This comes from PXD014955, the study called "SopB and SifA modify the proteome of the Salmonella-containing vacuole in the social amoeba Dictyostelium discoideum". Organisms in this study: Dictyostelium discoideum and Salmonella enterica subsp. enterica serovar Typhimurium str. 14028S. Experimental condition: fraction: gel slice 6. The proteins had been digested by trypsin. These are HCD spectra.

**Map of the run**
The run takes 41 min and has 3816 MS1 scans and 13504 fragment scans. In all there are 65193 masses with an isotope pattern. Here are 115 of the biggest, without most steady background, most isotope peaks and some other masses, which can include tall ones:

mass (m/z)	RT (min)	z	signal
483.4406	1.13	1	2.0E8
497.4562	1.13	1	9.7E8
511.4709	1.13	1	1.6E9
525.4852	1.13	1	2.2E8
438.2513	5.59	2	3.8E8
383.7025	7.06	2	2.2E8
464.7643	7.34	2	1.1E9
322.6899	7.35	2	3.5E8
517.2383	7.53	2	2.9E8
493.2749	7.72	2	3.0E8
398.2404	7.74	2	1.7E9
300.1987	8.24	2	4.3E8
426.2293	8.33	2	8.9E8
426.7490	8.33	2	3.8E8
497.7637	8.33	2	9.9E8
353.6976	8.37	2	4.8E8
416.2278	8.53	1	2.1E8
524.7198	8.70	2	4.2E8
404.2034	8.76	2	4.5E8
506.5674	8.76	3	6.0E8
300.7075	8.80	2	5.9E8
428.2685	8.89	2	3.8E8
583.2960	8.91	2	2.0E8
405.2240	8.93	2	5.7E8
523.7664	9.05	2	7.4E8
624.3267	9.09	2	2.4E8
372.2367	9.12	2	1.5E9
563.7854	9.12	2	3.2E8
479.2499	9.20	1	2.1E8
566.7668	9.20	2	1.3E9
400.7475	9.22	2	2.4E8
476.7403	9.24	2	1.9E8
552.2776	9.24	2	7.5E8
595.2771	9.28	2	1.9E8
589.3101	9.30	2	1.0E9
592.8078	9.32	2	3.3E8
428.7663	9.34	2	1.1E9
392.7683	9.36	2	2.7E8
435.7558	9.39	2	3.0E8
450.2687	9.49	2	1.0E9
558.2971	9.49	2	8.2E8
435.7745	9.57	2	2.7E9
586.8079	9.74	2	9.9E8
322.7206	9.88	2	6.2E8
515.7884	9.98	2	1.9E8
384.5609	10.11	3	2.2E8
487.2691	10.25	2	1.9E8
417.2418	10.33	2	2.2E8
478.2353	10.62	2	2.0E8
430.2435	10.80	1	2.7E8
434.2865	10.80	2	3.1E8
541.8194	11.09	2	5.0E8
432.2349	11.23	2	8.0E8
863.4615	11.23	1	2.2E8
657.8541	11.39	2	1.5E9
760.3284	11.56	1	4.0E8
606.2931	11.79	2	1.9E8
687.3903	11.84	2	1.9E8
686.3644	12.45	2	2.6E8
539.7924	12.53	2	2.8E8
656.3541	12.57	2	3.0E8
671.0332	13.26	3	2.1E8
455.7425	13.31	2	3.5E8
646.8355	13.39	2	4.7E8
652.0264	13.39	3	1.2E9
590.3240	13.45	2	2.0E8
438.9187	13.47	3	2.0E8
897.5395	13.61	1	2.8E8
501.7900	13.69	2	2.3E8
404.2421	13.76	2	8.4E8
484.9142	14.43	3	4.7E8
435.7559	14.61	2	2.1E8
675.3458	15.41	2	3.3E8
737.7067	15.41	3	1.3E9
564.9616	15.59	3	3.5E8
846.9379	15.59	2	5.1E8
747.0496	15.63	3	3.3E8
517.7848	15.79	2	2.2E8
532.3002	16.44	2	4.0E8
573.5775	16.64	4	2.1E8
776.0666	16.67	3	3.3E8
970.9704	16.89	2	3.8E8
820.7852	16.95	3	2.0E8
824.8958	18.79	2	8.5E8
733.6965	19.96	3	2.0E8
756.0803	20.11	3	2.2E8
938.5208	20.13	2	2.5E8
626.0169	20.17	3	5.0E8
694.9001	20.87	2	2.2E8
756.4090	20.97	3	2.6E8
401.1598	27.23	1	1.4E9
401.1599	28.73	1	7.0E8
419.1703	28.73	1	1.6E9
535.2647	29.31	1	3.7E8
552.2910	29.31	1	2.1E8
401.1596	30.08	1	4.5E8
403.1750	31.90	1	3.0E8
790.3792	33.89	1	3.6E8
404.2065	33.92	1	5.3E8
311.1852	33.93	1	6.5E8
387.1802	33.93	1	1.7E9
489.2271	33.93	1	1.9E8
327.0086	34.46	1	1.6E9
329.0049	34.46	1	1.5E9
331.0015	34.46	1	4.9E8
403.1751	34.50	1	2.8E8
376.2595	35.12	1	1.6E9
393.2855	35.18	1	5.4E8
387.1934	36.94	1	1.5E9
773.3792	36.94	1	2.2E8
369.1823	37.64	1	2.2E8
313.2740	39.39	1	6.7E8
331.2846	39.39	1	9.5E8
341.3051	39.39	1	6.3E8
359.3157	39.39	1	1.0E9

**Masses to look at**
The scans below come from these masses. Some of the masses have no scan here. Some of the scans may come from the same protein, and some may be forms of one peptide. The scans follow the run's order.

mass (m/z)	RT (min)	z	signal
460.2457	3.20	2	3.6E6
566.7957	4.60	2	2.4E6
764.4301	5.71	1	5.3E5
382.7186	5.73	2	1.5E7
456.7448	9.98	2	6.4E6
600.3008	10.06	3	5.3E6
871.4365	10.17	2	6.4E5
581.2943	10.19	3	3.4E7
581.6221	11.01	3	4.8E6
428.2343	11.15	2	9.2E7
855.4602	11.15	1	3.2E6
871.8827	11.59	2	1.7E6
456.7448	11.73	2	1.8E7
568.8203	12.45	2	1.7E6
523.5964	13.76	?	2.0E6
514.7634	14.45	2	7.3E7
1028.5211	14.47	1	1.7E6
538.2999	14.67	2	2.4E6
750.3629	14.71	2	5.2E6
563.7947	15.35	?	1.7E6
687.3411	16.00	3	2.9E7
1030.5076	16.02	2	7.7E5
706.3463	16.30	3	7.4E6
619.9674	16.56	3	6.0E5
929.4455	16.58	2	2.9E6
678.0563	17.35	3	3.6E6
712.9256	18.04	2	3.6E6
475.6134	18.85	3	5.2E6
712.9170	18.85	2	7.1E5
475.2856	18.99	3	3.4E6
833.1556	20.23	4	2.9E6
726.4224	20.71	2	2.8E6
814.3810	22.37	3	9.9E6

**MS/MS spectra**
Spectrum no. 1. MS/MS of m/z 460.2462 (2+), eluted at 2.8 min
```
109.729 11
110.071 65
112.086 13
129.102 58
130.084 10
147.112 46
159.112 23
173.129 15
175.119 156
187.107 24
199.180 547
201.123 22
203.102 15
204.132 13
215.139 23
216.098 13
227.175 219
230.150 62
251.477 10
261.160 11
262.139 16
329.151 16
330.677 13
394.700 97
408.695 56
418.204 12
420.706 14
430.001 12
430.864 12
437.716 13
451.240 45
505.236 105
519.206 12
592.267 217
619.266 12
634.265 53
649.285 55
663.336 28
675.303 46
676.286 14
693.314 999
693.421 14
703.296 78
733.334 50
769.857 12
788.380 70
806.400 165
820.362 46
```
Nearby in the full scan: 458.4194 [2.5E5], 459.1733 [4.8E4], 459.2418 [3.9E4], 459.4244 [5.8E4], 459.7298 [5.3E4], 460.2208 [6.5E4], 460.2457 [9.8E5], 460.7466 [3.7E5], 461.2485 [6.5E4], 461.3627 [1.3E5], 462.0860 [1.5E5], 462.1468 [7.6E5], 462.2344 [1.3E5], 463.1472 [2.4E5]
Ion assignments: y(1) +R 175.119, y(3) +QD 418.204, y(4) +S 505.236, y(5) +S 592.267, y(6) +T 693.314, y(7) +L 806.400, b(2) +IL 227.175, y(6)-18 675.303, y(6)-17 676.286, y(7)-18^2+ 394.700, a(2) 199.180, p-18^2+ 451.240, internal LT 215.139, internal SQ 216.098, Imm-R-17 112.086
Best candidate: ILTSSQDR
ID confidence: very strong, 98%
Source protein: Actin-related protein 2/3 complex subunit 1 (arcA, O96622)

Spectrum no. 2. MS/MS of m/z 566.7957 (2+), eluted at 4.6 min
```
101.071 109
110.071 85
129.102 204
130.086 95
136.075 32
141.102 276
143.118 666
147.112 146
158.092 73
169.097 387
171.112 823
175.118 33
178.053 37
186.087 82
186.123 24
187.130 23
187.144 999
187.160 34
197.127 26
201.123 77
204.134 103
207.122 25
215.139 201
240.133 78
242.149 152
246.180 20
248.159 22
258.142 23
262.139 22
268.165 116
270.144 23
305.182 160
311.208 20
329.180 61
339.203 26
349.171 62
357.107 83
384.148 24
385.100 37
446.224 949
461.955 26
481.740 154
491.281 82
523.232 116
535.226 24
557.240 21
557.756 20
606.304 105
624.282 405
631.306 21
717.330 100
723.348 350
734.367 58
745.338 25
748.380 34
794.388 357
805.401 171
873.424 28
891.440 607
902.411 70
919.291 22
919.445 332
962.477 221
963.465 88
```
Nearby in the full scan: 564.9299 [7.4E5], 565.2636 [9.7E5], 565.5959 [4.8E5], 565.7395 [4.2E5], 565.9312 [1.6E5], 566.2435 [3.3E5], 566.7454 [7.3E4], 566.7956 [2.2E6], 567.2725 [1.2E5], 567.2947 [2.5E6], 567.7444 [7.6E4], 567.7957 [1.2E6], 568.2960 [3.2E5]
Ion assignments: y(1) +K 147.112, y(2) +D 262.139, y(3) +S 349.171, y(5) +SS 523.232, y(6) +T 624.282, y(7) +V 723.348, y(8) +A 794.388, y(9) +P 891.440, y(9)^2+ 446.224, y(10) +A 962.477, y(10)^2+ 481.740, b(2) +AV 171.112, b(3) +A 242.149, b(4) +P 339.203, y(1)-18 129.102, y(1)-17 130.086, y(9)-18 873.424, a(2) 143.118, a(4) 311.208, internal AP-28 141.102, internal AP 169.097, internal VT 201.123, internal APA 240.133, internal VAP 268.165
Best candidate: AVAPAVTSSSDK
ID confidence: very strong, 99%
Source protein: Sulfide:quinone oxidoreductase, mitochondrial (sqor, Q54DK1)

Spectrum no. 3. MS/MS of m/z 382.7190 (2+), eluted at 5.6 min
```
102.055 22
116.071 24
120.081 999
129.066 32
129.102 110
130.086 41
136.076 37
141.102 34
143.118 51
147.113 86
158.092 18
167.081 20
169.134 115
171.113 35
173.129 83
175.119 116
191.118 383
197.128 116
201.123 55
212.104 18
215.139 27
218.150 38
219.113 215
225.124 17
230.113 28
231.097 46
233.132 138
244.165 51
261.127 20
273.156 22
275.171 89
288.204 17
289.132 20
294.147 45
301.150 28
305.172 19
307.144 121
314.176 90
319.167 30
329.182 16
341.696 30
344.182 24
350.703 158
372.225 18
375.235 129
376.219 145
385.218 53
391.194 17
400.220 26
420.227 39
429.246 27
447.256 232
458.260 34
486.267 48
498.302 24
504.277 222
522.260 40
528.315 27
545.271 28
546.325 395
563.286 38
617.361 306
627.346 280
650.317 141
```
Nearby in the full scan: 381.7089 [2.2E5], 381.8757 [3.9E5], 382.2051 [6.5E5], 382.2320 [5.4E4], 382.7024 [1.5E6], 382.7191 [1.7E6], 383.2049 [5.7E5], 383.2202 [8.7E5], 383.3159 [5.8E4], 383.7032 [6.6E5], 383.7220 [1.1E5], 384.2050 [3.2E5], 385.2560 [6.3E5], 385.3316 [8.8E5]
Ion assignments: y(1) +K 147.113, y(2) +A 218.150, y(3) +G 275.171, y(4) +T 376.219, y(5) +A 447.256, y(6) +V 546.325, y(7) +A 617.361, b(2) +FA 219.113, y(1)-18 129.102, y(1)-17 130.086, y(2)-17 201.123, y(5)-18 429.246, y(6)-18 528.315, a(2) 191.118, internal GA 129.066, internal AV-28 143.118, internal AV 171.113, internal ATG-18 212.104, internal ATG 230.113, internal ATGA 301.150, internal VATG 329.182, Imm-F 120.081
Best candidate: FAVATGAK
ID confidence: very strong, 99%
Source protein: Actin-related protein 2/3 complex subunit 1 (arcA, O96622)

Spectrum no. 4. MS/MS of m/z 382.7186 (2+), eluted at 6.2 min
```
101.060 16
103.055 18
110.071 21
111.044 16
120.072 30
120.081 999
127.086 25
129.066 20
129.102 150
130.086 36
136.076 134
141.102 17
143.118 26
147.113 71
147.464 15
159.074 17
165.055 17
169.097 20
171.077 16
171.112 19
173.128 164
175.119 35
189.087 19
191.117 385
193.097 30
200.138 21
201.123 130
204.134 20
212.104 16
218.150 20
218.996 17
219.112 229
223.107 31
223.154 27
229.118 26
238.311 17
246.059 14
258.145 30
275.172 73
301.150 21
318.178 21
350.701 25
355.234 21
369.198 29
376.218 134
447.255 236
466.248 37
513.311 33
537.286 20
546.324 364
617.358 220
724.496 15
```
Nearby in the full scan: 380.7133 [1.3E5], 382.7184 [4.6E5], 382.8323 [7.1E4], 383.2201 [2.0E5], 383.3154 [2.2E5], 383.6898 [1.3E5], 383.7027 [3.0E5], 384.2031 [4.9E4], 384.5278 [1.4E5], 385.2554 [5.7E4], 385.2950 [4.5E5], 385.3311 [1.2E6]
The same precursor as scan 3. Shared peaks include that scan's b(2), y(1), y(2), y(3), y(4), y(5), y(6) and y(7).
Ion assignments: y(1) +K 147.113, y(2) +A 218.150, y(3) +G 275.172, y(4) +T 376.218, y(5) +A 447.255, y(6) +V 546.324, y(7) +A 617.358, b(2) +FA 219.112, b(3) +V 318.178, y(1)-18 129.102, y(1)-17 130.086, y(2)-18 200.138, y(2)-17 201.123, y(3)-17 258.145, a(2) 191.117, internal GA 129.066, internal AV-28 143.118, internal TG 159.074, internal AV 171.112, internal ATGA 301.150, Imm-F 120.081
Best candidate: FAVATGAK
ID confidence: very strong, 99%
Source protein: Actin-related protein 2/3 complex subunit 1 (arcA, O96622)

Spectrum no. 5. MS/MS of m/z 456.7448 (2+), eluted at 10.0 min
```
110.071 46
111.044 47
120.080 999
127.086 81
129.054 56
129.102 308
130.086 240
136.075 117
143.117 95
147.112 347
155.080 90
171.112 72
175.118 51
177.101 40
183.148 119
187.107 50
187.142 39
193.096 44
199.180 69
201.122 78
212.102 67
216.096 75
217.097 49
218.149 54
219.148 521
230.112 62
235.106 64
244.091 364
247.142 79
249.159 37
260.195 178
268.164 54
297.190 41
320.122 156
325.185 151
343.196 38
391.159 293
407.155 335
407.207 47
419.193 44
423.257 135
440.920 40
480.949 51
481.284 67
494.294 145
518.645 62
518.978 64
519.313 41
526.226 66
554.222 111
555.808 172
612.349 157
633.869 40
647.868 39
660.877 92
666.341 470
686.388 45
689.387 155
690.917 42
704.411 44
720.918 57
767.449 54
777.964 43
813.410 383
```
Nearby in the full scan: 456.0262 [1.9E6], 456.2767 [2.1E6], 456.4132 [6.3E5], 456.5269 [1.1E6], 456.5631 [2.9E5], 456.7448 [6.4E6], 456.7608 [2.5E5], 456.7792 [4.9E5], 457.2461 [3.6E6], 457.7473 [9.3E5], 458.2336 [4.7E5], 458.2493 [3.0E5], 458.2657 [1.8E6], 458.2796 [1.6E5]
Ion assignments: y(1) +K 147.112, y(2) +I 260.195, y(3) +Y 423.257, y(4) +A 494.294, y(5) +D[+57.0215] 666.341, y(6) +F 813.410, y(6)^2+ 407.207, b(2) +VF 247.142, b(3) +D[+57.0215] 419.193, y(1)-18 129.102, y(1)-17 130.086, a(2) 219.148, internal D[+57.0215]A-28 216.096, internal AY 235.106, internal D[+57.0215]A 244.091, internal FD[+57.0215] 320.122, internal FD[+57.0215]A 391.159, internal D[+57.0215]AY 407.155, internal FD[+57.0215]AY 554.222, Imm-F 120.080, Imm-Y 136.075
Best candidate: VFD[+57.0215]AYIK
ID confidence: strong, 90%
Source protein: Actin-related protein 2/3 complex subunit 1 (arcA, O96622)

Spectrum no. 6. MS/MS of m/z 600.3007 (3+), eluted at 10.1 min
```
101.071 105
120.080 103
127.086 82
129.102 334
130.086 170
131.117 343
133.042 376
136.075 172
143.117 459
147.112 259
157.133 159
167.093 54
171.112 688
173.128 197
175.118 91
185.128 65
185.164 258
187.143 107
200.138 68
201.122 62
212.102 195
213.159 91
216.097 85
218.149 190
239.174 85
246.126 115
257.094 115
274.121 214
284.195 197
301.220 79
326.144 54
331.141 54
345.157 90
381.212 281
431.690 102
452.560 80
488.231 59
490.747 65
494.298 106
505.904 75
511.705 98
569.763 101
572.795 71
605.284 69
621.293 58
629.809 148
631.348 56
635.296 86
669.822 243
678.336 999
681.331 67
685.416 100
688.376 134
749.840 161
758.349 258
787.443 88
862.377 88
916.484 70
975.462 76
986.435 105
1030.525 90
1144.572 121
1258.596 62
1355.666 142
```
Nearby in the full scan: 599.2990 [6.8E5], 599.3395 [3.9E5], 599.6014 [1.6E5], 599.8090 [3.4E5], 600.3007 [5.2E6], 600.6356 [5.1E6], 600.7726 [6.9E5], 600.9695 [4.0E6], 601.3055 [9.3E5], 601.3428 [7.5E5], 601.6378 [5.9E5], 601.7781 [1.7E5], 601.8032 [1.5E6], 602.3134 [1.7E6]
Ion assignments: y(1) +K 147.112, y(2) +A 218.149, y(3) +Y 381.212, y(4) +I 494.298, y(5) +H[+57.0215] 688.376, y(6) +V 787.443, y(7) +E 916.484, y(8) +N 1030.525, y(9) +N 1144.572, y(9)^2+ 572.795, y(10)^2+ +N 629.809, y(11) +P 1355.666, y(11)^2+ 678.336, y(12)^2+ +C[+57.0215] 758.349, y(12)^3+ 505.904, b(2) +VA 171.112, b(3) +L 284.195, y(1)-18 129.102, y(1)-17 130.086, y(2)-18 200.138, y(2)-17 201.122, y(10)-17^2+ 621.293, y(11)-17^2+ 669.822, y(12)-17^2+ 749.840, a(2) 143.117, internal AL-28 157.133, internal AL 185.128, internal PN 212.102, internal LC[+57.0215]-28 246.126, internal LC[+57.0215] 274.121, internal PNN 326.144, internal ALC[+57.0215] 345.157, Imm-C(cam) 133.042, Imm-Y 136.075
Best candidate: VALC[+57.0215]PNNNEVH[+57.0215]IYAK
ID confidence: moderate, 75%
Not ruled out: something unlisted (very weak, 25%)
Source protein: Actin-related protein 2/3 complex subunit 1 (arcA, O96622), if the peptide is right

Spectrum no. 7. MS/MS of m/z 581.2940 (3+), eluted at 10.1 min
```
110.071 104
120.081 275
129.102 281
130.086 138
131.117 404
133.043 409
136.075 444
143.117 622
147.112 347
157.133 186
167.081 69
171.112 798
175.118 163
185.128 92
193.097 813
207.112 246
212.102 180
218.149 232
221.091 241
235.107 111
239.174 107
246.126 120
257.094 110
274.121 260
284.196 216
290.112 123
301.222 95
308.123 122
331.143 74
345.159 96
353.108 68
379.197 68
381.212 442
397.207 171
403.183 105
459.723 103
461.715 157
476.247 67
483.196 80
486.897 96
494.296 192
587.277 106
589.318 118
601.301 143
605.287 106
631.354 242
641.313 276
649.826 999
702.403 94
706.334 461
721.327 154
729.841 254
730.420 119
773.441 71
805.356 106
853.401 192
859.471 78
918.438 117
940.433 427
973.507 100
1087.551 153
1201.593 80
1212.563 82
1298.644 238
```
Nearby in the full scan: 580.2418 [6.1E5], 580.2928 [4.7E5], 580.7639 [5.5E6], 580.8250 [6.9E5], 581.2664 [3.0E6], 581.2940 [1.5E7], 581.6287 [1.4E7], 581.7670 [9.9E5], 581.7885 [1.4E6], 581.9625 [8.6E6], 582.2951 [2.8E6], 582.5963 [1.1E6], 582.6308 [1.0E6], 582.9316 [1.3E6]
Ion assignments: y(1) +K 147.112, y(2) +A 218.149, y(3) +Y 381.212, y(4) +I 494.296, y(5) +H 631.354, y(6) +V 730.420, y(7) +E 859.471, y(8) +N 973.507, y(9) +N 1087.551, y(10) +N 1201.593, y(10)^2+ 601.301, y(11) +P 1298.644, y(11)^2+ 649.826, y(12)^2+ +C[+57.0215] 729.841, y(12)^3+ 486.897, b(2) +VA 171.112, b(3) +L 284.196, y(1)-18 129.102, y(1)-17 130.086, y(11)-17^2+ 641.313, y(12)-17^2+ 721.327, a(2) 143.117, internal AL-28 157.133, internal AL 185.128, internal YA-28 207.112, internal PN 212.102, internal YA 235.107, internal LC[+57.0215]-28 246.126, internal LC[+57.0215] 274.121, internal ALC[+57.0215] 345.159, Imm-H 110.071, Imm-C(cam) 133.043, Imm-Y 136.075
Best candidate: VALC[+57.0215]PNNNEVHIYAK
ID confidence: very strong, 99%
Source protein: Actin-related protein 2/3 complex subunit 1 (arcA, O96622)

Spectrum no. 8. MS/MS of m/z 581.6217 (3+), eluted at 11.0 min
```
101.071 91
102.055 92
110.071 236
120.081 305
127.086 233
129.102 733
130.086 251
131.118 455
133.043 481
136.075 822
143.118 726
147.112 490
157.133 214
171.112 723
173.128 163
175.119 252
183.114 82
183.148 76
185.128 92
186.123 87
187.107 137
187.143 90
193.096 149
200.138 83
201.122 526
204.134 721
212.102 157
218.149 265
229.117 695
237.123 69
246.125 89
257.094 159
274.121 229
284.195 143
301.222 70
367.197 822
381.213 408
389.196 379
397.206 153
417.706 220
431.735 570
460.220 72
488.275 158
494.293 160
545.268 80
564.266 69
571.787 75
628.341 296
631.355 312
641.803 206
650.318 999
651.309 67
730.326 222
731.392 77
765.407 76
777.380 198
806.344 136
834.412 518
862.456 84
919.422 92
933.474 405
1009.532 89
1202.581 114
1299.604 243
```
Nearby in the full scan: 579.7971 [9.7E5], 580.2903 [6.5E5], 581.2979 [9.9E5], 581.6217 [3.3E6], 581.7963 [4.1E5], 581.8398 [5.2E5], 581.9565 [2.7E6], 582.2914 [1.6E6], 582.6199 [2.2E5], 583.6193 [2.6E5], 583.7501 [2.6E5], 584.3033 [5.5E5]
Ion assignments: y(1) +K 147.112, y(2) +A 218.149, y(3) +Y 381.213, y(4) +I 494.293, y(5) +H 631.355, y(10) 1202.581, y(11)^2+ +P 650.318, b(2) +VA 171.112, b(3) +L 284.195, y(1)-18 129.102, y(1)-17 130.086, y(2)-18 200.138, y(2)-17 201.122, y(11)-17^2+ 641.803, a(2) 143.118, Imm-E 102.055, Imm-H 110.071, Imm-C(cam) 133.043, Imm-Y 136.075
Best candidate: VALC[+57.0215]PN[+0.9840]NNEVHIYAK
ID confidence: very weak, 35%
Not ruled out: VALC[+57.0215]PNNN[+0.9840]EVHIYAK (very weak, 35%); VALC[+57.0215]PNN[+0.9840]NEVHIYAK (very weak, 25%)
The site of the modification is ambiguous.
Source protein: Actin-related protein 2/3 complex subunit 1 (arcA, O96622)

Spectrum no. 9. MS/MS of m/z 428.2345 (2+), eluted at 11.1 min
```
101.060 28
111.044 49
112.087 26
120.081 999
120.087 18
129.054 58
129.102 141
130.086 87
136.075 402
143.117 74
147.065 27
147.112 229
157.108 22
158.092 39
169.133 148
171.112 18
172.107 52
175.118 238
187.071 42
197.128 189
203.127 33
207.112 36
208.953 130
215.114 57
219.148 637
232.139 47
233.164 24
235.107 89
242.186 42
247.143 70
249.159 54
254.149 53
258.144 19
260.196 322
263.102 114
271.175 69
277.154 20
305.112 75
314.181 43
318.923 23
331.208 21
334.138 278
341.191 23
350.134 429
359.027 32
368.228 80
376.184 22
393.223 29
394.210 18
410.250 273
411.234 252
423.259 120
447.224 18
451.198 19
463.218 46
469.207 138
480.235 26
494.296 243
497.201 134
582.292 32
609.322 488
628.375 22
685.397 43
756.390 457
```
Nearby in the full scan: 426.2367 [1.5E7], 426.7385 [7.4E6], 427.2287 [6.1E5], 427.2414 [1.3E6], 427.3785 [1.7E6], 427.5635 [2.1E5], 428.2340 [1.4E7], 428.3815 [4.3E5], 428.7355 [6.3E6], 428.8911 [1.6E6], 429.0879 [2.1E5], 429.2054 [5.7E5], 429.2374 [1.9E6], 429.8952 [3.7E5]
Against scan 5, this peptide measures about 57.02 Da lighter. The peaks in common include that scan's b(2), y(1), y(2), y(3) and y(4). Moved by the same mass: scan 5's y(5) to 609.322, y(6) to 756.390.
Ion assignments: y(1) +K 147.112, y(2) +I 260.196, y(3) +Y 423.259, y(4) +A 494.296, y(5) +D 609.322, y(6) +F 756.390, b(2) +VF 247.143, y(1)-18 129.102, y(1)-17 130.086, y(2)-18 242.186, a(2) 219.148, internal DA 187.071, internal AY-28 207.112, internal AY 235.107, internal YI-28 249.159, internal FD 263.102, internal YI 277.154, internal FDA 334.138, internal DAY 350.134, internal DAYI 463.218, internal FDAY 497.201, Imm-F 120.081, Imm-Y 136.075
Best candidate: VFDAYIK
ID confidence: very strong, 99%
Source protein: Actin-related protein 2/3 complex subunit 1 (arcA, O96622)

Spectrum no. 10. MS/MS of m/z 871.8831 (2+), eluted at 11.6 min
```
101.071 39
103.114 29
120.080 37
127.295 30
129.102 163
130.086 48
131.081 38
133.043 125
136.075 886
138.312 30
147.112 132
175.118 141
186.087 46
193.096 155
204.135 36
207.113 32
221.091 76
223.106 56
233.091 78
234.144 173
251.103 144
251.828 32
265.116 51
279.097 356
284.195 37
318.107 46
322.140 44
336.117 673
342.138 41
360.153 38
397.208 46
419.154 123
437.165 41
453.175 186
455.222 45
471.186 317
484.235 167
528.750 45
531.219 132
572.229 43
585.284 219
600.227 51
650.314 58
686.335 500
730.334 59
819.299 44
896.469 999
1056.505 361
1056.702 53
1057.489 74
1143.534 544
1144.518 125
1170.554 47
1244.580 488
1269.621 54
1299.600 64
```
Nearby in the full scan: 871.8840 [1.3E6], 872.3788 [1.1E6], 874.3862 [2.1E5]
Ion assignments: y(1) +K 147.112, y(2) +S 234.144, y(3) +Y 397.208, y(4) +S 484.235, y(5) +T 585.284, y(6) +T 686.335, y(8) +PI 896.469, y(9) +C[+57.0215] 1056.505, y(9)^2+ 528.750, y(10) +S 1143.534, y(11) +T 1244.580, b(2) +YD 279.097, b(3) +G 336.117, b(5) +YT 600.227, y(1)-18 129.102, y(1)-17 130.086, b(3)-18 318.107, a(2) 251.103, a(5) 572.229, internal GY-28 193.096, internal GY 221.091, internal YT 265.116, internal GYT 322.140, internal DGYT 437.165, Imm-C(cam) 133.043, Imm-Y 136.075
Best candidate: YDGYTSC[+57.0215]PITTSYSK
ID confidence: very strong, 99%
Source protein: Sulfide:quinone oxidoreductase, mitochondrial (sqor, Q54DK1)

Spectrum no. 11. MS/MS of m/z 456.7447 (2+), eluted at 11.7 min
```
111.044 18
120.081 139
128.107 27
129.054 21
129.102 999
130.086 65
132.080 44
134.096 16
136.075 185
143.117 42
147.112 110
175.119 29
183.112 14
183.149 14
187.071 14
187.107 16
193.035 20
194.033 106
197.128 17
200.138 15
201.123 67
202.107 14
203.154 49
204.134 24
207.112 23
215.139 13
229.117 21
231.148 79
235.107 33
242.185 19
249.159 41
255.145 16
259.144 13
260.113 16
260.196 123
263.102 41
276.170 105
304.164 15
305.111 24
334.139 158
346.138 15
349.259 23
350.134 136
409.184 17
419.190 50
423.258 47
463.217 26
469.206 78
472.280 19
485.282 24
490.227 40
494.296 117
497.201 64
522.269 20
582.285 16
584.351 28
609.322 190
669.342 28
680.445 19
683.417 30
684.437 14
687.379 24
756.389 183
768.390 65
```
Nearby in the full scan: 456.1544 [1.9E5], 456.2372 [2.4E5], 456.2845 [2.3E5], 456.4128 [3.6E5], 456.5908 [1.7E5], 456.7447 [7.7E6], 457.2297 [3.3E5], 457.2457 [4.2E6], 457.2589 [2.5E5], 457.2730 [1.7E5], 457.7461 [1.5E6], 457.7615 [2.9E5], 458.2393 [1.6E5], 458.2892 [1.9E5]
The same precursor as scan 5, but 2 min later. A modification may sit on another residue here, which would move the fragments between the two sites. Shared peaks include that scan's b(3), y(1), y(2), y(3) and y(4).
Ion assignments: y(1) +K 147.112, y(2) +I 260.196, y(3) +Y 423.258, y(4) +A 494.296, y(5) +D 609.322, y(6) +F 756.389, b(2) +[+57.0215]-VF 304.164, b(3) +D 419.190, b(4) +A 490.227, y(1)-17 130.086, y(2)-18 242.185, a(1) 129.102, a(2) 276.170, internal DA 187.071, internal AY-28 207.112, internal AY 235.107, internal FD 263.102, internal FDA 334.139, internal DAY 350.134, internal DAYI 463.217, internal FDAY 497.201, Imm-F 120.081, Imm-Y 136.075
Best candidate: [+57.0215]-VFDAYIK
ID confidence: strong, 90%
Source protein: Actin-related protein 2/3 complex subunit 1 (arcA, O96622)

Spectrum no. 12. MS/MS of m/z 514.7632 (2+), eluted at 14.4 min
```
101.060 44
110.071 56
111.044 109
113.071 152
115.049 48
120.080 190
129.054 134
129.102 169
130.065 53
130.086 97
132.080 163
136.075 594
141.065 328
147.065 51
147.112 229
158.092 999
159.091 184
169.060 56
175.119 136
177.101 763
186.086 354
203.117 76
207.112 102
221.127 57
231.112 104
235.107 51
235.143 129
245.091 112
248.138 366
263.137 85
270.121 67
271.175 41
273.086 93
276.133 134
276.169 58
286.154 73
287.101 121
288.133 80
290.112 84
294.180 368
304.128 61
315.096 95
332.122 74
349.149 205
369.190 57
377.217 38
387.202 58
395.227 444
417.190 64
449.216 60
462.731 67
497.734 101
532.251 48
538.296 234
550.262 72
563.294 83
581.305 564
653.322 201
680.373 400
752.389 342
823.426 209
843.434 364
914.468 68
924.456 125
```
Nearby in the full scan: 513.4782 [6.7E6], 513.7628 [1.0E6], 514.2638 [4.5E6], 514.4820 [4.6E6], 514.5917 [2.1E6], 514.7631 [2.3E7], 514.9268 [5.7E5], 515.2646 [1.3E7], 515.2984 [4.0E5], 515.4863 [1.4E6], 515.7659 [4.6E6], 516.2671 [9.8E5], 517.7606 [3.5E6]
Ion assignments: y(1) +K 147.112, y(2) +F 294.180, y(3) +T 395.227, y(4) +W 581.305, y(5) +V 680.373, y(6) +Y 843.434, y(7) +A 914.468, b(2) +NA 186.086, b(3) +Y 349.149, y(1)-18 129.102, y(1)-17 130.086, y(2)-18 276.169, y(3)-18 377.217, y(4)-18 563.294, b(2)-17 169.060, b(3)-17 332.122, a(2) 158.092, internal AY-28 207.112, internal AY 235.107, internal YV-28 235.143, internal YV 263.137, internal WT-18 270.121, internal VW 286.154, internal WT 288.133, internal VWT-18 369.190, internal VWT 387.202, internal YVW 449.216, internal YVWT 550.262, Imm-F 120.080, Imm-Y 136.075, Imm-W 159.091
Best candidate: NAYVWTFK
ID confidence: very strong, 99%
Source protein: Actin-related protein 2/3 complex subunit 1 (arcA, O96622)

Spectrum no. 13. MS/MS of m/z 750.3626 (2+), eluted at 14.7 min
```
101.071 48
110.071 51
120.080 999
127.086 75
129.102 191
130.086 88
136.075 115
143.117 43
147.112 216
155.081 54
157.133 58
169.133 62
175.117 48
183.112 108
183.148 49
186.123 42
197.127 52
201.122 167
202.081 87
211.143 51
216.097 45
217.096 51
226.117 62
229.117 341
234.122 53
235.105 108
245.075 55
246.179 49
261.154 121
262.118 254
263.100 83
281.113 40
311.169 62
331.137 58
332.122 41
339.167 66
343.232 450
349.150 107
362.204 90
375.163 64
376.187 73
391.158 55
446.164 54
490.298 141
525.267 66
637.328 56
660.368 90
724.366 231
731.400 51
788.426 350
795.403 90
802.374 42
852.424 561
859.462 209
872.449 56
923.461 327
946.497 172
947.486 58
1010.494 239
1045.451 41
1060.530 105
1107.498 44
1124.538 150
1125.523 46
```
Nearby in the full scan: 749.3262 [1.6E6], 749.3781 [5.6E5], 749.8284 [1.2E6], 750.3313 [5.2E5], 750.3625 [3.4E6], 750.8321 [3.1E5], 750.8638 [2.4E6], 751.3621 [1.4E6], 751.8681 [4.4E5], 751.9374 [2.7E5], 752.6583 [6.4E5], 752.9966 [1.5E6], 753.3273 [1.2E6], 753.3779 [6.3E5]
Ion assignments: y(1) +K 147.112, y(2) +V 246.179, y(3) +P 343.232, y(4) +F 490.298, y(5) +M[+15.9949] 637.328, y(6) +S 724.366, y(7) +A 795.403, y(8) +G 852.424, y(9) +A 923.461, y(10) +S 1010.494, y(11) +N 1124.538, b(2) +LD 229.117, b(3) +F 376.187, y(1)-18 129.102, y(1)-17 130.086, y(6)-64 660.368, y(7)-64 731.400, y(8)-64 788.426, y(9)-64 859.462, y(10)-64 946.497, y(11)-64 1060.530, a(2) 201.122, internal PV-28 169.133, internal PV 197.127, internal NS 202.081, internal SAG 216.097, internal FN-28 234.122, internal DF-28 235.105, internal FN 262.118, internal DF 263.100, internal FNS-18 331.137, internal FNS 349.150, Imm-F 120.080
Best candidate: LDFNSAGASM[+15.9949]FPVK
ID confidence: very strong, 99%
Source protein: Sulfide:quinone oxidoreductase, mitochondrial (sqor, Q54DK1)

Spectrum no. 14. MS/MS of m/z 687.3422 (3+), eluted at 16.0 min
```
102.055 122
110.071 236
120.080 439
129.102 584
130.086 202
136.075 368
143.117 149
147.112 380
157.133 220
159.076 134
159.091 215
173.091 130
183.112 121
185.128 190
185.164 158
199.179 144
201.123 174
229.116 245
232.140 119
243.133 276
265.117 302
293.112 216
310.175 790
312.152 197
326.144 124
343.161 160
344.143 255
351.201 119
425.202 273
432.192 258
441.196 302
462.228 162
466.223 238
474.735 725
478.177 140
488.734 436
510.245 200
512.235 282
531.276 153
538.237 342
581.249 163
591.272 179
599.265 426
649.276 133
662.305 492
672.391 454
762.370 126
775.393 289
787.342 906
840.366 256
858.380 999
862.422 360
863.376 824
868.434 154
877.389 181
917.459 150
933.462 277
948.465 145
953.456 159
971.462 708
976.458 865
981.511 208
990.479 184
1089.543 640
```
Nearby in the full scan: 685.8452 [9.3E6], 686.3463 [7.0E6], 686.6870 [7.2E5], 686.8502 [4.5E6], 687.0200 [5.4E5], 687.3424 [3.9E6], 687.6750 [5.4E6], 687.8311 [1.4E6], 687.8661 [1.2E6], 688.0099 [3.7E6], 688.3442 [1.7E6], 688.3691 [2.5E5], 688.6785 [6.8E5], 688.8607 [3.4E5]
Ion assignments: y(1) +K 147.112, y(2) +Y 310.175, y(3) +D 425.202, y(4) +S 512.235, y(5) +S 599.265, y(7) +TS 787.342, y(8) +A 858.380, y(9) +L 971.462, b(4) 538.237, b(7) +PNN 863.376, b(7)^2+ 432.192, b(8) +L 976.458, b(8)^2+ 488.734, b(9) +L 1089.543, y(1)-18 129.102, y(1)-17 130.086, y(5)-18 581.249, y(8)-18 840.366, y(9)-18 953.456, a(4) 510.245, a(8) 948.465, internal LA-28 157.133, internal AT 173.091, internal LA 185.128, internal PNN 326.144, Imm-H 110.071, Imm-Y 136.075, Imm-W 159.091
Best candidate: VDWHPNNLLLATSSSDYK
ID confidence: very strong, 99%
Source protein: Actin-related protein 2/3 complex subunit 1 (arcA, O96622)

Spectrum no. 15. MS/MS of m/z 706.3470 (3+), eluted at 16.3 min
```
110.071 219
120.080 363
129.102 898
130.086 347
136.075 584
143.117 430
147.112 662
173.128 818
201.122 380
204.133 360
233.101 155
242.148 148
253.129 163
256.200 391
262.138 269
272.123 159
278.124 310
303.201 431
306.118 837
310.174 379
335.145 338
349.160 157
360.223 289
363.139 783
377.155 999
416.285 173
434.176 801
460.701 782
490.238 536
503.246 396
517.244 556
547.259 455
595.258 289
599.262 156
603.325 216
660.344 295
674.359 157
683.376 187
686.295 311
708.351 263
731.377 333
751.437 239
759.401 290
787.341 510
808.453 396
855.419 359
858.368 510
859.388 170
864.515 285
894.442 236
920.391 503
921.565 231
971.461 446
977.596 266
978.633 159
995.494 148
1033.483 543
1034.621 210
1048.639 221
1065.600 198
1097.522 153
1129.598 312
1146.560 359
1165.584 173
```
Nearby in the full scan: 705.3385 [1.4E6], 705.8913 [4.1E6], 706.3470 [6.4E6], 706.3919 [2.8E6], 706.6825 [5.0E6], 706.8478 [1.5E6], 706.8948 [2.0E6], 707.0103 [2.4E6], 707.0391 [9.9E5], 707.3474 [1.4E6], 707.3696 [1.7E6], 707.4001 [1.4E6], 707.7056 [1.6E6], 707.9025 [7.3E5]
Ion assignments: y(1) +K 147.112, y(2) +Y 310.174, y(5) +SSD 599.262, y(6) +S 686.295, y(7) +T 787.341, y(8) +A 858.368, y(9) +L 971.461, b(2) +[+57.0215]-VD 272.123, b(4) +WH 595.258, b(7) +PNN 920.391, b(7)^2+ 460.701, b(8) +L 1033.483, b(8)^2+ 517.244, b(9) +L 1146.560, y(1)-17 130.086, a(1) 129.102, internal HPN 349.160, Imm-H 110.071, Imm-Y 136.075
Best candidate: [+57.0215]-VDWHPNNLLLATSSSDYK
ID confidence: weak, 45%
Not ruled out: VD[+57.0215]WHPNNLLLATSSSDYK (very weak, 25%); something unlisted (very weak, 30%)
The site of the modification is ambiguous.
Source protein: Actin-related protein 2/3 complex subunit 1 (arcA, O96622), if the peptide is right

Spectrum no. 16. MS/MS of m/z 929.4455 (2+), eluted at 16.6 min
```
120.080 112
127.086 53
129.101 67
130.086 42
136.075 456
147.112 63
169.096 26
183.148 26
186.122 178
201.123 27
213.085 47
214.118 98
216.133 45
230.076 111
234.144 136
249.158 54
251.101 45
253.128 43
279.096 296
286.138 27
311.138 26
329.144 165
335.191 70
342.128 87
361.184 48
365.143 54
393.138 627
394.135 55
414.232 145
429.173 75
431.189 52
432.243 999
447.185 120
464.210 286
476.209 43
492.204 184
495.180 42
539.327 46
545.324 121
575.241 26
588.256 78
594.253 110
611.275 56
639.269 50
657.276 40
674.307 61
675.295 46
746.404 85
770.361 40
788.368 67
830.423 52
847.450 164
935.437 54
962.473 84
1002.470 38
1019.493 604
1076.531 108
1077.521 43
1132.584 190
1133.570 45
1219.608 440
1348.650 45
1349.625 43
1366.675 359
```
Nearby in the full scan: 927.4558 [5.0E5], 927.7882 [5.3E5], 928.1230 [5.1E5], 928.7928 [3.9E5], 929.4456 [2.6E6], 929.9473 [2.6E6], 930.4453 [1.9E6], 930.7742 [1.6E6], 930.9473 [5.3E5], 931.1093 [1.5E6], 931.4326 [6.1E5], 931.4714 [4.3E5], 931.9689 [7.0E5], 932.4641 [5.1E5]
Ion assignments: y(1) +K 147.112, y(2) +S 234.144, y(3) +T 335.191, y(4) +P 432.243, y(5) +L 545.324, y(7) +SN 746.404, y(8) +T 847.450, y(9) +D 962.473, y(10) +G 1019.493, y(11) +L 1132.584, y(12) +S 1219.608, y(13) +F 1366.675, b(2) +YD 279.096, b(3) +N 393.138, b(4) +V 492.204, b(5) +F 639.269, y(1)-18 129.101, y(1)-17 130.086, y(2)-18 216.133, y(4)-18 414.232, y(8)-17 830.423, y(10)-17 1002.470, a(2) 251.101, a(3) 365.143, a(4) 464.210, a(5) 611.275, internal NV-28 186.122, internal SL 201.123, internal NV 214.118, internal DN 230.076, internal LGD 286.138, internal DNV 329.144, internal NVF 361.184, internal DNVF 476.209, Imm-F 120.080, Imm-Y 136.075
Best candidate: YDNVFSLGDTSNLPTSK
ID confidence: very strong, 99%
Source protein: Sulfide:quinone oxidoreductase, mitochondrial (sqor, Q54DK1)

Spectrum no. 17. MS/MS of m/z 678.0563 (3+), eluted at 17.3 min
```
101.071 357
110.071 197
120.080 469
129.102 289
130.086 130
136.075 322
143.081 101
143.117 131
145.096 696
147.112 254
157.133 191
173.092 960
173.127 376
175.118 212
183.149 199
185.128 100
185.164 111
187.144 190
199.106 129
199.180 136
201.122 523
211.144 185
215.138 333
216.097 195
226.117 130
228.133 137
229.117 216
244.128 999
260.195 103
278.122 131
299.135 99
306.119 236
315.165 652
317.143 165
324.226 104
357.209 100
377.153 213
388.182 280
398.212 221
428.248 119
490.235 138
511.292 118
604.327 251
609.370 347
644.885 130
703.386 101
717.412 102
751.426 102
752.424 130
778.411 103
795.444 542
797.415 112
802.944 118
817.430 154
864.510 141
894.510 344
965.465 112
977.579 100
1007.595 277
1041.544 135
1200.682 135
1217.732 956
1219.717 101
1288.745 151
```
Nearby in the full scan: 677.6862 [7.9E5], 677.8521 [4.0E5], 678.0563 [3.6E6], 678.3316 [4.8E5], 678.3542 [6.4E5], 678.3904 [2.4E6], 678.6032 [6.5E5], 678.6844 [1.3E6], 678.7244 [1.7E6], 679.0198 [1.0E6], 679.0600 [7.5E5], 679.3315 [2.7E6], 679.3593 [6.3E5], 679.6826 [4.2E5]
Ion assignments: y(1) +K 147.112, y(3) +NH 398.212, y(4) +I 511.292, y(7) +GNL 795.444, y(8) +V 894.510, y(9) +L 1007.595, y(11) +PI 1217.732, y(11)^2+ 609.370, y(12)^2+ +A 644.885, y(14)^2+ +SQ 752.424, b(2) +TA 173.092, b(3) +A 244.128, b(4) +A 315.165, b(5) +I 428.248, y(1)-18 129.102, y(1)-17 130.086, y(7)-17 778.411, b(3)-18 226.117, b(9)-18 797.415, a(2) 145.096, internal AA 143.081, internal AI-28 157.133, internal PI-28 183.149, internal AI 185.128, internal IT-28 187.144, internal PI 211.144, internal IT 215.138, internal SQ 216.097, internal NL 228.133, internal TSQ-18 299.135, internal TSQ 317.143, internal PIL 324.226, internal AAIT 357.209, internal TSQA 388.182, Imm-Q 101.071, Imm-H 110.071
Best candidate: TAAAITSQAPILVGNLINHK
ID confidence: very strong, 99%
Source protein: Sulfide:quinone oxidoreductase, mitochondrial (sqor, Q54DK1)

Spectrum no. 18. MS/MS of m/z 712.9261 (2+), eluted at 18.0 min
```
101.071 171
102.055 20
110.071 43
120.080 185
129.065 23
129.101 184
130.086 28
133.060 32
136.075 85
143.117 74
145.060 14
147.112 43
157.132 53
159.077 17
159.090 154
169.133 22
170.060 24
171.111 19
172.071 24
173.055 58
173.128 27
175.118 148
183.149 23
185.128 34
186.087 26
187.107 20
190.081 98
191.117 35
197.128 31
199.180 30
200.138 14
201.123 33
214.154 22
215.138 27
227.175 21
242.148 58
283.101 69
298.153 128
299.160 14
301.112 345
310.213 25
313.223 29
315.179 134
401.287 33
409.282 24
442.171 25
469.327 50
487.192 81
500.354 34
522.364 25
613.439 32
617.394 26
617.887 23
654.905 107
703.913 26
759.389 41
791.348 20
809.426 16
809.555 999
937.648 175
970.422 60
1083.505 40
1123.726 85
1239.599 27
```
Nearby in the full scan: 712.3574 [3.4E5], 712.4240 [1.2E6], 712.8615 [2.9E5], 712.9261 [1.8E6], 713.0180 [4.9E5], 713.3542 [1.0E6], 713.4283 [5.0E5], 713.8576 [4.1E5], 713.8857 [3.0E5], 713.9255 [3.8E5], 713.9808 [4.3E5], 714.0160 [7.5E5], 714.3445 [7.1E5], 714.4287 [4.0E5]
Ion assignments: y(1) +R 175.118, y(3) +LL 401.287, y(4) +V 500.354, y(5) +L 613.439, y(7) +PV 809.555, y(8) +K 937.648, y(8)^2+ 469.327, y(9) +W 1123.726, y(11)^2+ +GQ 654.905, b(2) +DG 173.055, b(3) +Q 301.112, b(4) +W 487.192, y(10)-17^2+ 617.887, b(3)-18 283.101, a(2) 145.060, p-17^2+ 703.913, internal PV-28 169.133, internal GQ 186.087, internal PV 197.128, internal LL-28 199.180, internal LL 227.175, internal PVL 310.213, internal WK 315.179, internal PVLVL 522.364, Imm-Q 101.071, Imm-W 159.090
Best candidate: DGQWKPVLVLLR with an M+1 precursor
ID confidence: very strong, 99%
Source protein: Actin-related protein 2/3 complex subunit 1 (arcA, O96622)

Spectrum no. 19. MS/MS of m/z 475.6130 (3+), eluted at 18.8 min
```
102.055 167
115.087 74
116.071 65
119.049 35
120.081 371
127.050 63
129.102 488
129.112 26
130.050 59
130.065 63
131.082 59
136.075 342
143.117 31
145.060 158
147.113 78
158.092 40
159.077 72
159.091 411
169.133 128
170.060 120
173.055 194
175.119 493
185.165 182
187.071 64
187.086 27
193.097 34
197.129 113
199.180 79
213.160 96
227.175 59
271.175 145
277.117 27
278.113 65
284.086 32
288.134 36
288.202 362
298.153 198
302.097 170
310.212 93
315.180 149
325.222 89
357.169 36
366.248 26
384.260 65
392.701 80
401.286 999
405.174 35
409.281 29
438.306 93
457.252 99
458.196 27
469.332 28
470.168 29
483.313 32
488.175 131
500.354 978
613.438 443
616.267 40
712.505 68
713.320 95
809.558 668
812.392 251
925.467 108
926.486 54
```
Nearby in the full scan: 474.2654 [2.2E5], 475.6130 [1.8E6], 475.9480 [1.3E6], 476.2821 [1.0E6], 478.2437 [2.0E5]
Ion assignments: y(1) +R 175.119, y(2) +L 288.202, y(3) +L 401.286, y(4) +V 500.354, y(5) +L 613.438, y(6) +V 712.505, y(7) +P 809.558, y(8)^2+ +K 469.332, b(2) +DG 173.055, b(3) +Q[+0.9840] 302.097, b(4) +W 488.175, b(5) +K 616.267, b(6) +P 713.320, b(6)^2+ 357.169, b(7) +V 812.392, b(8) +L 925.467, y(1)-17 158.092, y(2)-17 271.175, y(3)-17 384.260, b(3)-18 284.086, b(4)-18 470.168, a(2) 145.060, internal GQ[+0.9840]-28 159.077, internal PV-28 169.133, internal VL-28 185.165, internal GQ[+0.9840] 187.071, internal PV 197.129, internal LL-28 199.180, internal VL 213.160, internal LL 227.175, internal PVL 310.212, internal WK 315.180, internal KPV 325.222, internal PVLV 409.281, internal KPVL 438.306, Imm-R 129.112, Imm-W 159.091
Best candidate: DGQ[+0.9840]WKPVLVLLR
ID confidence: very strong, 99%
Source protein: Actin-related protein 2/3 complex subunit 1 (arcA, O96622)

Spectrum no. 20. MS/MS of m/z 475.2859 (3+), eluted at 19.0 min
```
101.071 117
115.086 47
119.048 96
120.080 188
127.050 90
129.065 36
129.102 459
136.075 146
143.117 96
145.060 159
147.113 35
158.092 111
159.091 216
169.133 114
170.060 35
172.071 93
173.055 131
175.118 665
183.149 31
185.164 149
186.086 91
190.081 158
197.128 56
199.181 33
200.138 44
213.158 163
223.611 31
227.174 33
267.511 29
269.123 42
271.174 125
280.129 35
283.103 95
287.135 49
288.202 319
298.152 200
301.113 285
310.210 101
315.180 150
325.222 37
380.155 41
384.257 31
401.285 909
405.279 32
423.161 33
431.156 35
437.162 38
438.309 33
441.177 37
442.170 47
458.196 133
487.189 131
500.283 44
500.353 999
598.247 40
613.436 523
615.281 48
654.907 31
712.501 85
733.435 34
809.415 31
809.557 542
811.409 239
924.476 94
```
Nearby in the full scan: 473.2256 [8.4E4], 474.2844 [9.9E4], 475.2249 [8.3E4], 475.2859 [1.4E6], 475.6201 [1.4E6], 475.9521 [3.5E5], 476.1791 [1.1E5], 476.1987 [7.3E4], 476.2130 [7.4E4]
Relative to scan 19, this peptide measures about 0.98 Da lighter. Recurring here: scan 19's b(2), y(1), y(2), y(3), y(4), y(5), y(6) and y(7). Moved by the same mass: scan 19's b(3) to 301.113, b(4) to 487.189, b(5) to 615.281, b(7) to 811.409.
Ion assignments: y(1) +R 175.118, y(2) +L 288.202, y(3) +L 401.285, y(4) +V 500.353, y(5) +L 613.436, y(6) +V 712.501, y(7) +P 809.557, y(7)^2+ 405.279, y(11)^2+ 654.907, b(2) +DG 173.055, b(3) +Q 301.113, b(4) +W 487.189, b(5) +K 615.281, b(7) +PV 811.409, y(1)-17 158.092, y(2)-17 271.174, y(3)-17 384.257, b(3)-18 283.103, a(2) 145.060, internal PV-28 169.133, internal VL-28 185.164, internal GQ 186.086, internal PV 197.128, internal LL-28 199.181, internal VL 213.158, internal LL 227.174, internal PVL 310.210, internal WK 315.180, internal KPV 325.222, Imm-Q 101.071, Imm-W 159.091
Best candidate: DGQWKPVLVLLR
ID confidence: very strong, 99%
Source protein: Actin-related protein 2/3 complex subunit 1 (arcA, O96622)

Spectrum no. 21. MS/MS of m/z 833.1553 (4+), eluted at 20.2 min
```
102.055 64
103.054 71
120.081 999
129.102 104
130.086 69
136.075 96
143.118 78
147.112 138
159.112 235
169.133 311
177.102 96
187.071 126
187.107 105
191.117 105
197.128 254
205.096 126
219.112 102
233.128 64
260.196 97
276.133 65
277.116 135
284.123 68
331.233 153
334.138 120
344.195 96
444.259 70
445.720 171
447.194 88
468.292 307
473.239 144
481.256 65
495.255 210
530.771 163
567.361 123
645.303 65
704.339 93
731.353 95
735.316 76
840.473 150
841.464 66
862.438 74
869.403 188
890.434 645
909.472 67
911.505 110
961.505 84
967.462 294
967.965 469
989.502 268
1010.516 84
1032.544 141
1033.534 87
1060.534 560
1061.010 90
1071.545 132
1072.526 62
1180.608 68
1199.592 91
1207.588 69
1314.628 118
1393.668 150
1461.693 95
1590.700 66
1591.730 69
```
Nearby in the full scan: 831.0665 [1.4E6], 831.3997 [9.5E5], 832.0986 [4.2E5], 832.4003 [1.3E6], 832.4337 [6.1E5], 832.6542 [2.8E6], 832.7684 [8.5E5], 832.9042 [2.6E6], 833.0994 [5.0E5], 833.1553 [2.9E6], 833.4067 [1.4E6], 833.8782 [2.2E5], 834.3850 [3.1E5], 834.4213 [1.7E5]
Ion assignments: y(1) +K 147.112, y(2) +L 260.196, y(3) +A 331.233, y(4) +H 468.292, y(5) +V 567.361, y(7) +SW 840.473, y(8) +A 911.505, y(9) +C[+57.0215] 1071.545, y(10) +Q 1199.592, y(11) +D 1314.628, y(12) +F 1461.693, y(12)^2+ 731.353, y(14)^2+ +FE 869.403, y(16)^2+ +PV 967.462, b(2) +SV 187.107, b(4) +TR 444.259, b(8) 890.434, b(8)^2+ 445.720, b(9) +V 989.502, b(9)^2+ 495.255, b(10) +A 1060.534, b(10)^2+ 530.771, b(13) +FGE 1393.668, y(1)-18 129.102, y(1)-17 130.086, a(2) 159.112, a(8) 862.438, a(9) 961.505, a(10) 1032.544, internal PV-28 169.133, internal FG-28 177.102, internal GE 187.071, internal AF-28 191.117, internal PV 197.128, internal FG 205.096, internal AF 219.112, internal AFG 276.133, internal FE 277.116, internal GEP 284.123, internal FGE 334.138, internal PVF 344.195, internal EPVF 473.239, Imm-E 102.055, Imm-F 120.081, Imm-Y 136.075, y(16)^2+ iso1 967.965
Best candidate: SVTRPYGEVAFGEPVFEFDQC[+57.0215]ASWVHALK with an M+3 precursor
ID confidence: very strong, 99%
Source protein: Actin-related protein 2/3 complex subunit 1 (arcA, O96622)

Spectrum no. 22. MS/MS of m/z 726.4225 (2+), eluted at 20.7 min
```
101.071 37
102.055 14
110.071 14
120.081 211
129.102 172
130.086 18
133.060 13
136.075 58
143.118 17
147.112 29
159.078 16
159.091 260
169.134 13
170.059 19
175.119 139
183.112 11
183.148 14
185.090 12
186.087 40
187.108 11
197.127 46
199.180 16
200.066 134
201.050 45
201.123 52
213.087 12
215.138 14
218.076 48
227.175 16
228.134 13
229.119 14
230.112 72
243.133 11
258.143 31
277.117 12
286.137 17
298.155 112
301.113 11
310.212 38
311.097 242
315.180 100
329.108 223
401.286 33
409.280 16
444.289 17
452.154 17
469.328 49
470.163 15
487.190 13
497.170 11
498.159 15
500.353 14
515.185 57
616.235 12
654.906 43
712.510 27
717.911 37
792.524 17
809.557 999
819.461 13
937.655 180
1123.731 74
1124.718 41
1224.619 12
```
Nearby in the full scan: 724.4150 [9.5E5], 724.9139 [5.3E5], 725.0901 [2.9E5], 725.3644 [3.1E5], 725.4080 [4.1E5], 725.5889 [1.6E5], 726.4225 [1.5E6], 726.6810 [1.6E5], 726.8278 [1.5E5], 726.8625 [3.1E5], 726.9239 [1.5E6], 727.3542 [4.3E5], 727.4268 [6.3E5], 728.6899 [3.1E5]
Compared with scan 20, the neutral mass is about 27.99 Da heavier. Shared peaks include that scan's y(1), y(3), y(4), y(6), y(7) and y(11)^2+. Moved by the same mass: that scan's b(2) to 201.050, b(3) to 329.108, b(4) to 515.185.
Ion assignments: y(1) +R 175.119, y(3) +LL 401.286, y(4) +V 500.353, y(6) +VL 712.510, y(7) +P 809.557, y(8) +K 937.655, y(8)^2+ 469.328, y(9) +W 1123.731, y(11)^2+ +GQ 654.906, b(2) +[+27.9949]-DG 201.050, b(3) +Q 329.108, b(4) +W 515.185, y(7)-17 792.524, b(3)-18 311.097, b(4)-17 498.159, a(3) 301.113, a(4) 487.190, p-17^2+ 717.911, internal PV-28 169.134, internal GQ 186.087, internal PV 197.127, internal LL-28 199.180, internal LL 227.175, internal PVL 310.212, internal WK 315.180, internal PVLV 409.280, Imm-Q 101.071, Imm-W 159.091
Best candidate: [+27.9949]-DGQWKPVLVLLR
ID confidence: moderate, 80%
Not ruled out: something unlisted (very weak, 20%)
Source protein: Actin-related protein 2/3 complex subunit 1 (arcA, O96622), if the peptide is right

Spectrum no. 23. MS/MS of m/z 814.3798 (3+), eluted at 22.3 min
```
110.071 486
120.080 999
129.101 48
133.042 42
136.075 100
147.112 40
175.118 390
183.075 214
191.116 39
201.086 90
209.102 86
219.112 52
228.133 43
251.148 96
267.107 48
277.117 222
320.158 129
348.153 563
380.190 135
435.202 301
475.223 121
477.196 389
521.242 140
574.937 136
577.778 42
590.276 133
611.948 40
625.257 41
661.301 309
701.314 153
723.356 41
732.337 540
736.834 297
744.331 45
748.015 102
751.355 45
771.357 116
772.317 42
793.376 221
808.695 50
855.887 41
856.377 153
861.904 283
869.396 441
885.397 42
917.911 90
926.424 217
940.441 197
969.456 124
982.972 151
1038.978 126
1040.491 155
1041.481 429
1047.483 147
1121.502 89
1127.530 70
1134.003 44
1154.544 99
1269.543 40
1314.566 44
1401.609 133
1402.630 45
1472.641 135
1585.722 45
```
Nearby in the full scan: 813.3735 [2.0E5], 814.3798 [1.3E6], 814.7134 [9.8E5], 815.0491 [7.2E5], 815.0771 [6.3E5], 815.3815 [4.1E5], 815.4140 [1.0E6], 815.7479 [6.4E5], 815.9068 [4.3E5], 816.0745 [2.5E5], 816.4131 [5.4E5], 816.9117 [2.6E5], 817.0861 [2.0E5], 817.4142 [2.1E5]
Ion assignments: y(1) +R 175.118, y(4) +NAD 475.223, y(5) +W 661.301, y(6) +A 732.337, y(7) +H 869.396, y(7)^2+ 435.202, y(8) +A 940.441, y(9) +T 1041.481, y(9)^2+ 521.242, y(10)^2+ +I 577.778, y(12) +SC[+57.0215] 1401.609, y(12)^2+ 701.314, y(13) +A 1472.641, y(13)^2+ 736.834, y(14)^2+ +L 793.376, y(15)^2+ +H 861.904, y(16)^2+ +E 926.424, y(17)^2+ +I 982.972, y(18)^2+ +E 1047.483, y(20)^3+ +AF 771.357, b(2) +[+42.0106]-SA 201.086, b(3) +F 348.153, b(4) +E 477.196, b(5) +I 590.276, b(7) +EH 856.377, b(8) +L 969.456, b(9) +A 1040.491, b(10) +S 1127.530, b(13)^2+ +C[+57.0215]IT 751.355, b(20)^2+ 1134.003, y(16)-17^2+ 917.911, y(18)-17^2+ 1038.978, b(2)-18 183.075, b(11)-18 1269.543, a(3) 320.158, p-17^3+ 808.695, internal AF-28 191.116, internal AH 209.102, internal AF 219.112, internal HL 251.148, internal EH 267.107, internal FE 277.117, internal IEH 380.190, Imm-H 110.071, Imm-F 120.080, Imm-C(cam) 133.042
Best candidate: [+42.0106]-SAFEIEHLASC[+57.0215]ITAHAWNADR
ID confidence: very strong, 99%
Source protein: Actin-related protein 2/3 complex subunit 1 (arcA, O96622)

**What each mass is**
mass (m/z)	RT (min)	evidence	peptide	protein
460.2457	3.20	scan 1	ILTSSQDR	arcA
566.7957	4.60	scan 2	AVAPAVTSSSDK	sqor
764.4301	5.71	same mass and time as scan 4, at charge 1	FAVATGAK	arcA
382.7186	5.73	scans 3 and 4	FAVATGAK	arcA
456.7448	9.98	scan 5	VFD[+57.0215]AYIK	arcA
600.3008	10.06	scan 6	VALC[+57.0215]PNNNEVH[+57.0215]IYAK (uncertain)	arcA, if the peptide is right
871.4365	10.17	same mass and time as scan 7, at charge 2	VALC[+57.0215]PNNNEVHIYAK	arcA
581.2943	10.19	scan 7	VALC[+57.0215]PNNNEVHIYAK	arcA
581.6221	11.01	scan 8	VALC[+57.0215]PN[+0.9840]NNEVHIYAK (site uncertain)	arcA
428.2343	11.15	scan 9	VFDAYIK	arcA
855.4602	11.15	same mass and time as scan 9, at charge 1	VFDAYIK	arcA
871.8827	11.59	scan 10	YDGYTSC[+57.0215]PITTSYSK	sqor
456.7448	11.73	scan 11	[+57.0215]-VFDAYIK	arcA
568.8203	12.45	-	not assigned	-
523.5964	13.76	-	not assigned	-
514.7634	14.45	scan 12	NAYVWTFK	arcA
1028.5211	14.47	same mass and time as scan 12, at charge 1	NAYVWTFK	arcA
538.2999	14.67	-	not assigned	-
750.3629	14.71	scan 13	LDFNSAGASM[+15.9949]FPVK	sqor
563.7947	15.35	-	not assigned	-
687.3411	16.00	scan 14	VDWHPNNLLLATSSSDYK	arcA
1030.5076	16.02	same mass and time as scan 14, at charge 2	VDWHPNNLLLATSSSDYK	arcA
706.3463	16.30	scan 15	[+57.0215]-VDWHPNNLLLATSSSDYK (only a guess)	arcA, if the peptide is right
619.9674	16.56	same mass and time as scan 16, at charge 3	YDNVFSLGDTSNLPTSK	sqor
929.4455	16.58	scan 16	YDNVFSLGDTSNLPTSK	sqor
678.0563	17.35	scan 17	TAAAITSQAPILVGNLINHK	sqor
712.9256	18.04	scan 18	DGQWKPVLVLLR with an M+1 precursor	arcA
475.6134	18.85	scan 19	DGQ[+0.9840]WKPVLVLLR	arcA
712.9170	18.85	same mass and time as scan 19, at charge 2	DGQ[+0.9840]WKPVLVLLR	arcA
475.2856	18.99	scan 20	DGQWKPVLVLLR	arcA
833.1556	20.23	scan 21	SVTRPYGEVAFGEPVFEFDQC[+57.0215]ASWVHALK with an M+3 precursor	arcA
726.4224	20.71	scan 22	[+27.9949]-DGQWKPVLVLLR (uncertain)	arcA, if the peptide is right
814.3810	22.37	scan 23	[+42.0106]-SAFEIEHLASC[+57.0215]ITAHAWNADR	arcA

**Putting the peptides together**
- Scans 1, 3, 4, 5, 7, 8, 9, 11, 12, 14, 18, 19, 20, 21 and 23: 9 peptides of Actin-related protein 2/3 complex subunit 1 (arcA, O96622). These scans cover residues 2-22, 25-39, 69-96, 113-120, 149-166, 169-175 and 181-209 of its 369 residues. Scans 6, 15 and 22 may belong here too.
- Scans 2, 10, 13, 16 and 17: 5 peptides of Sulfide:quinone oxidoreductase, mitochondrial (sqor, Q54DK1). These scans cover residues 10-21, 230-243, 329-365 and 374-388 of its 452 residues.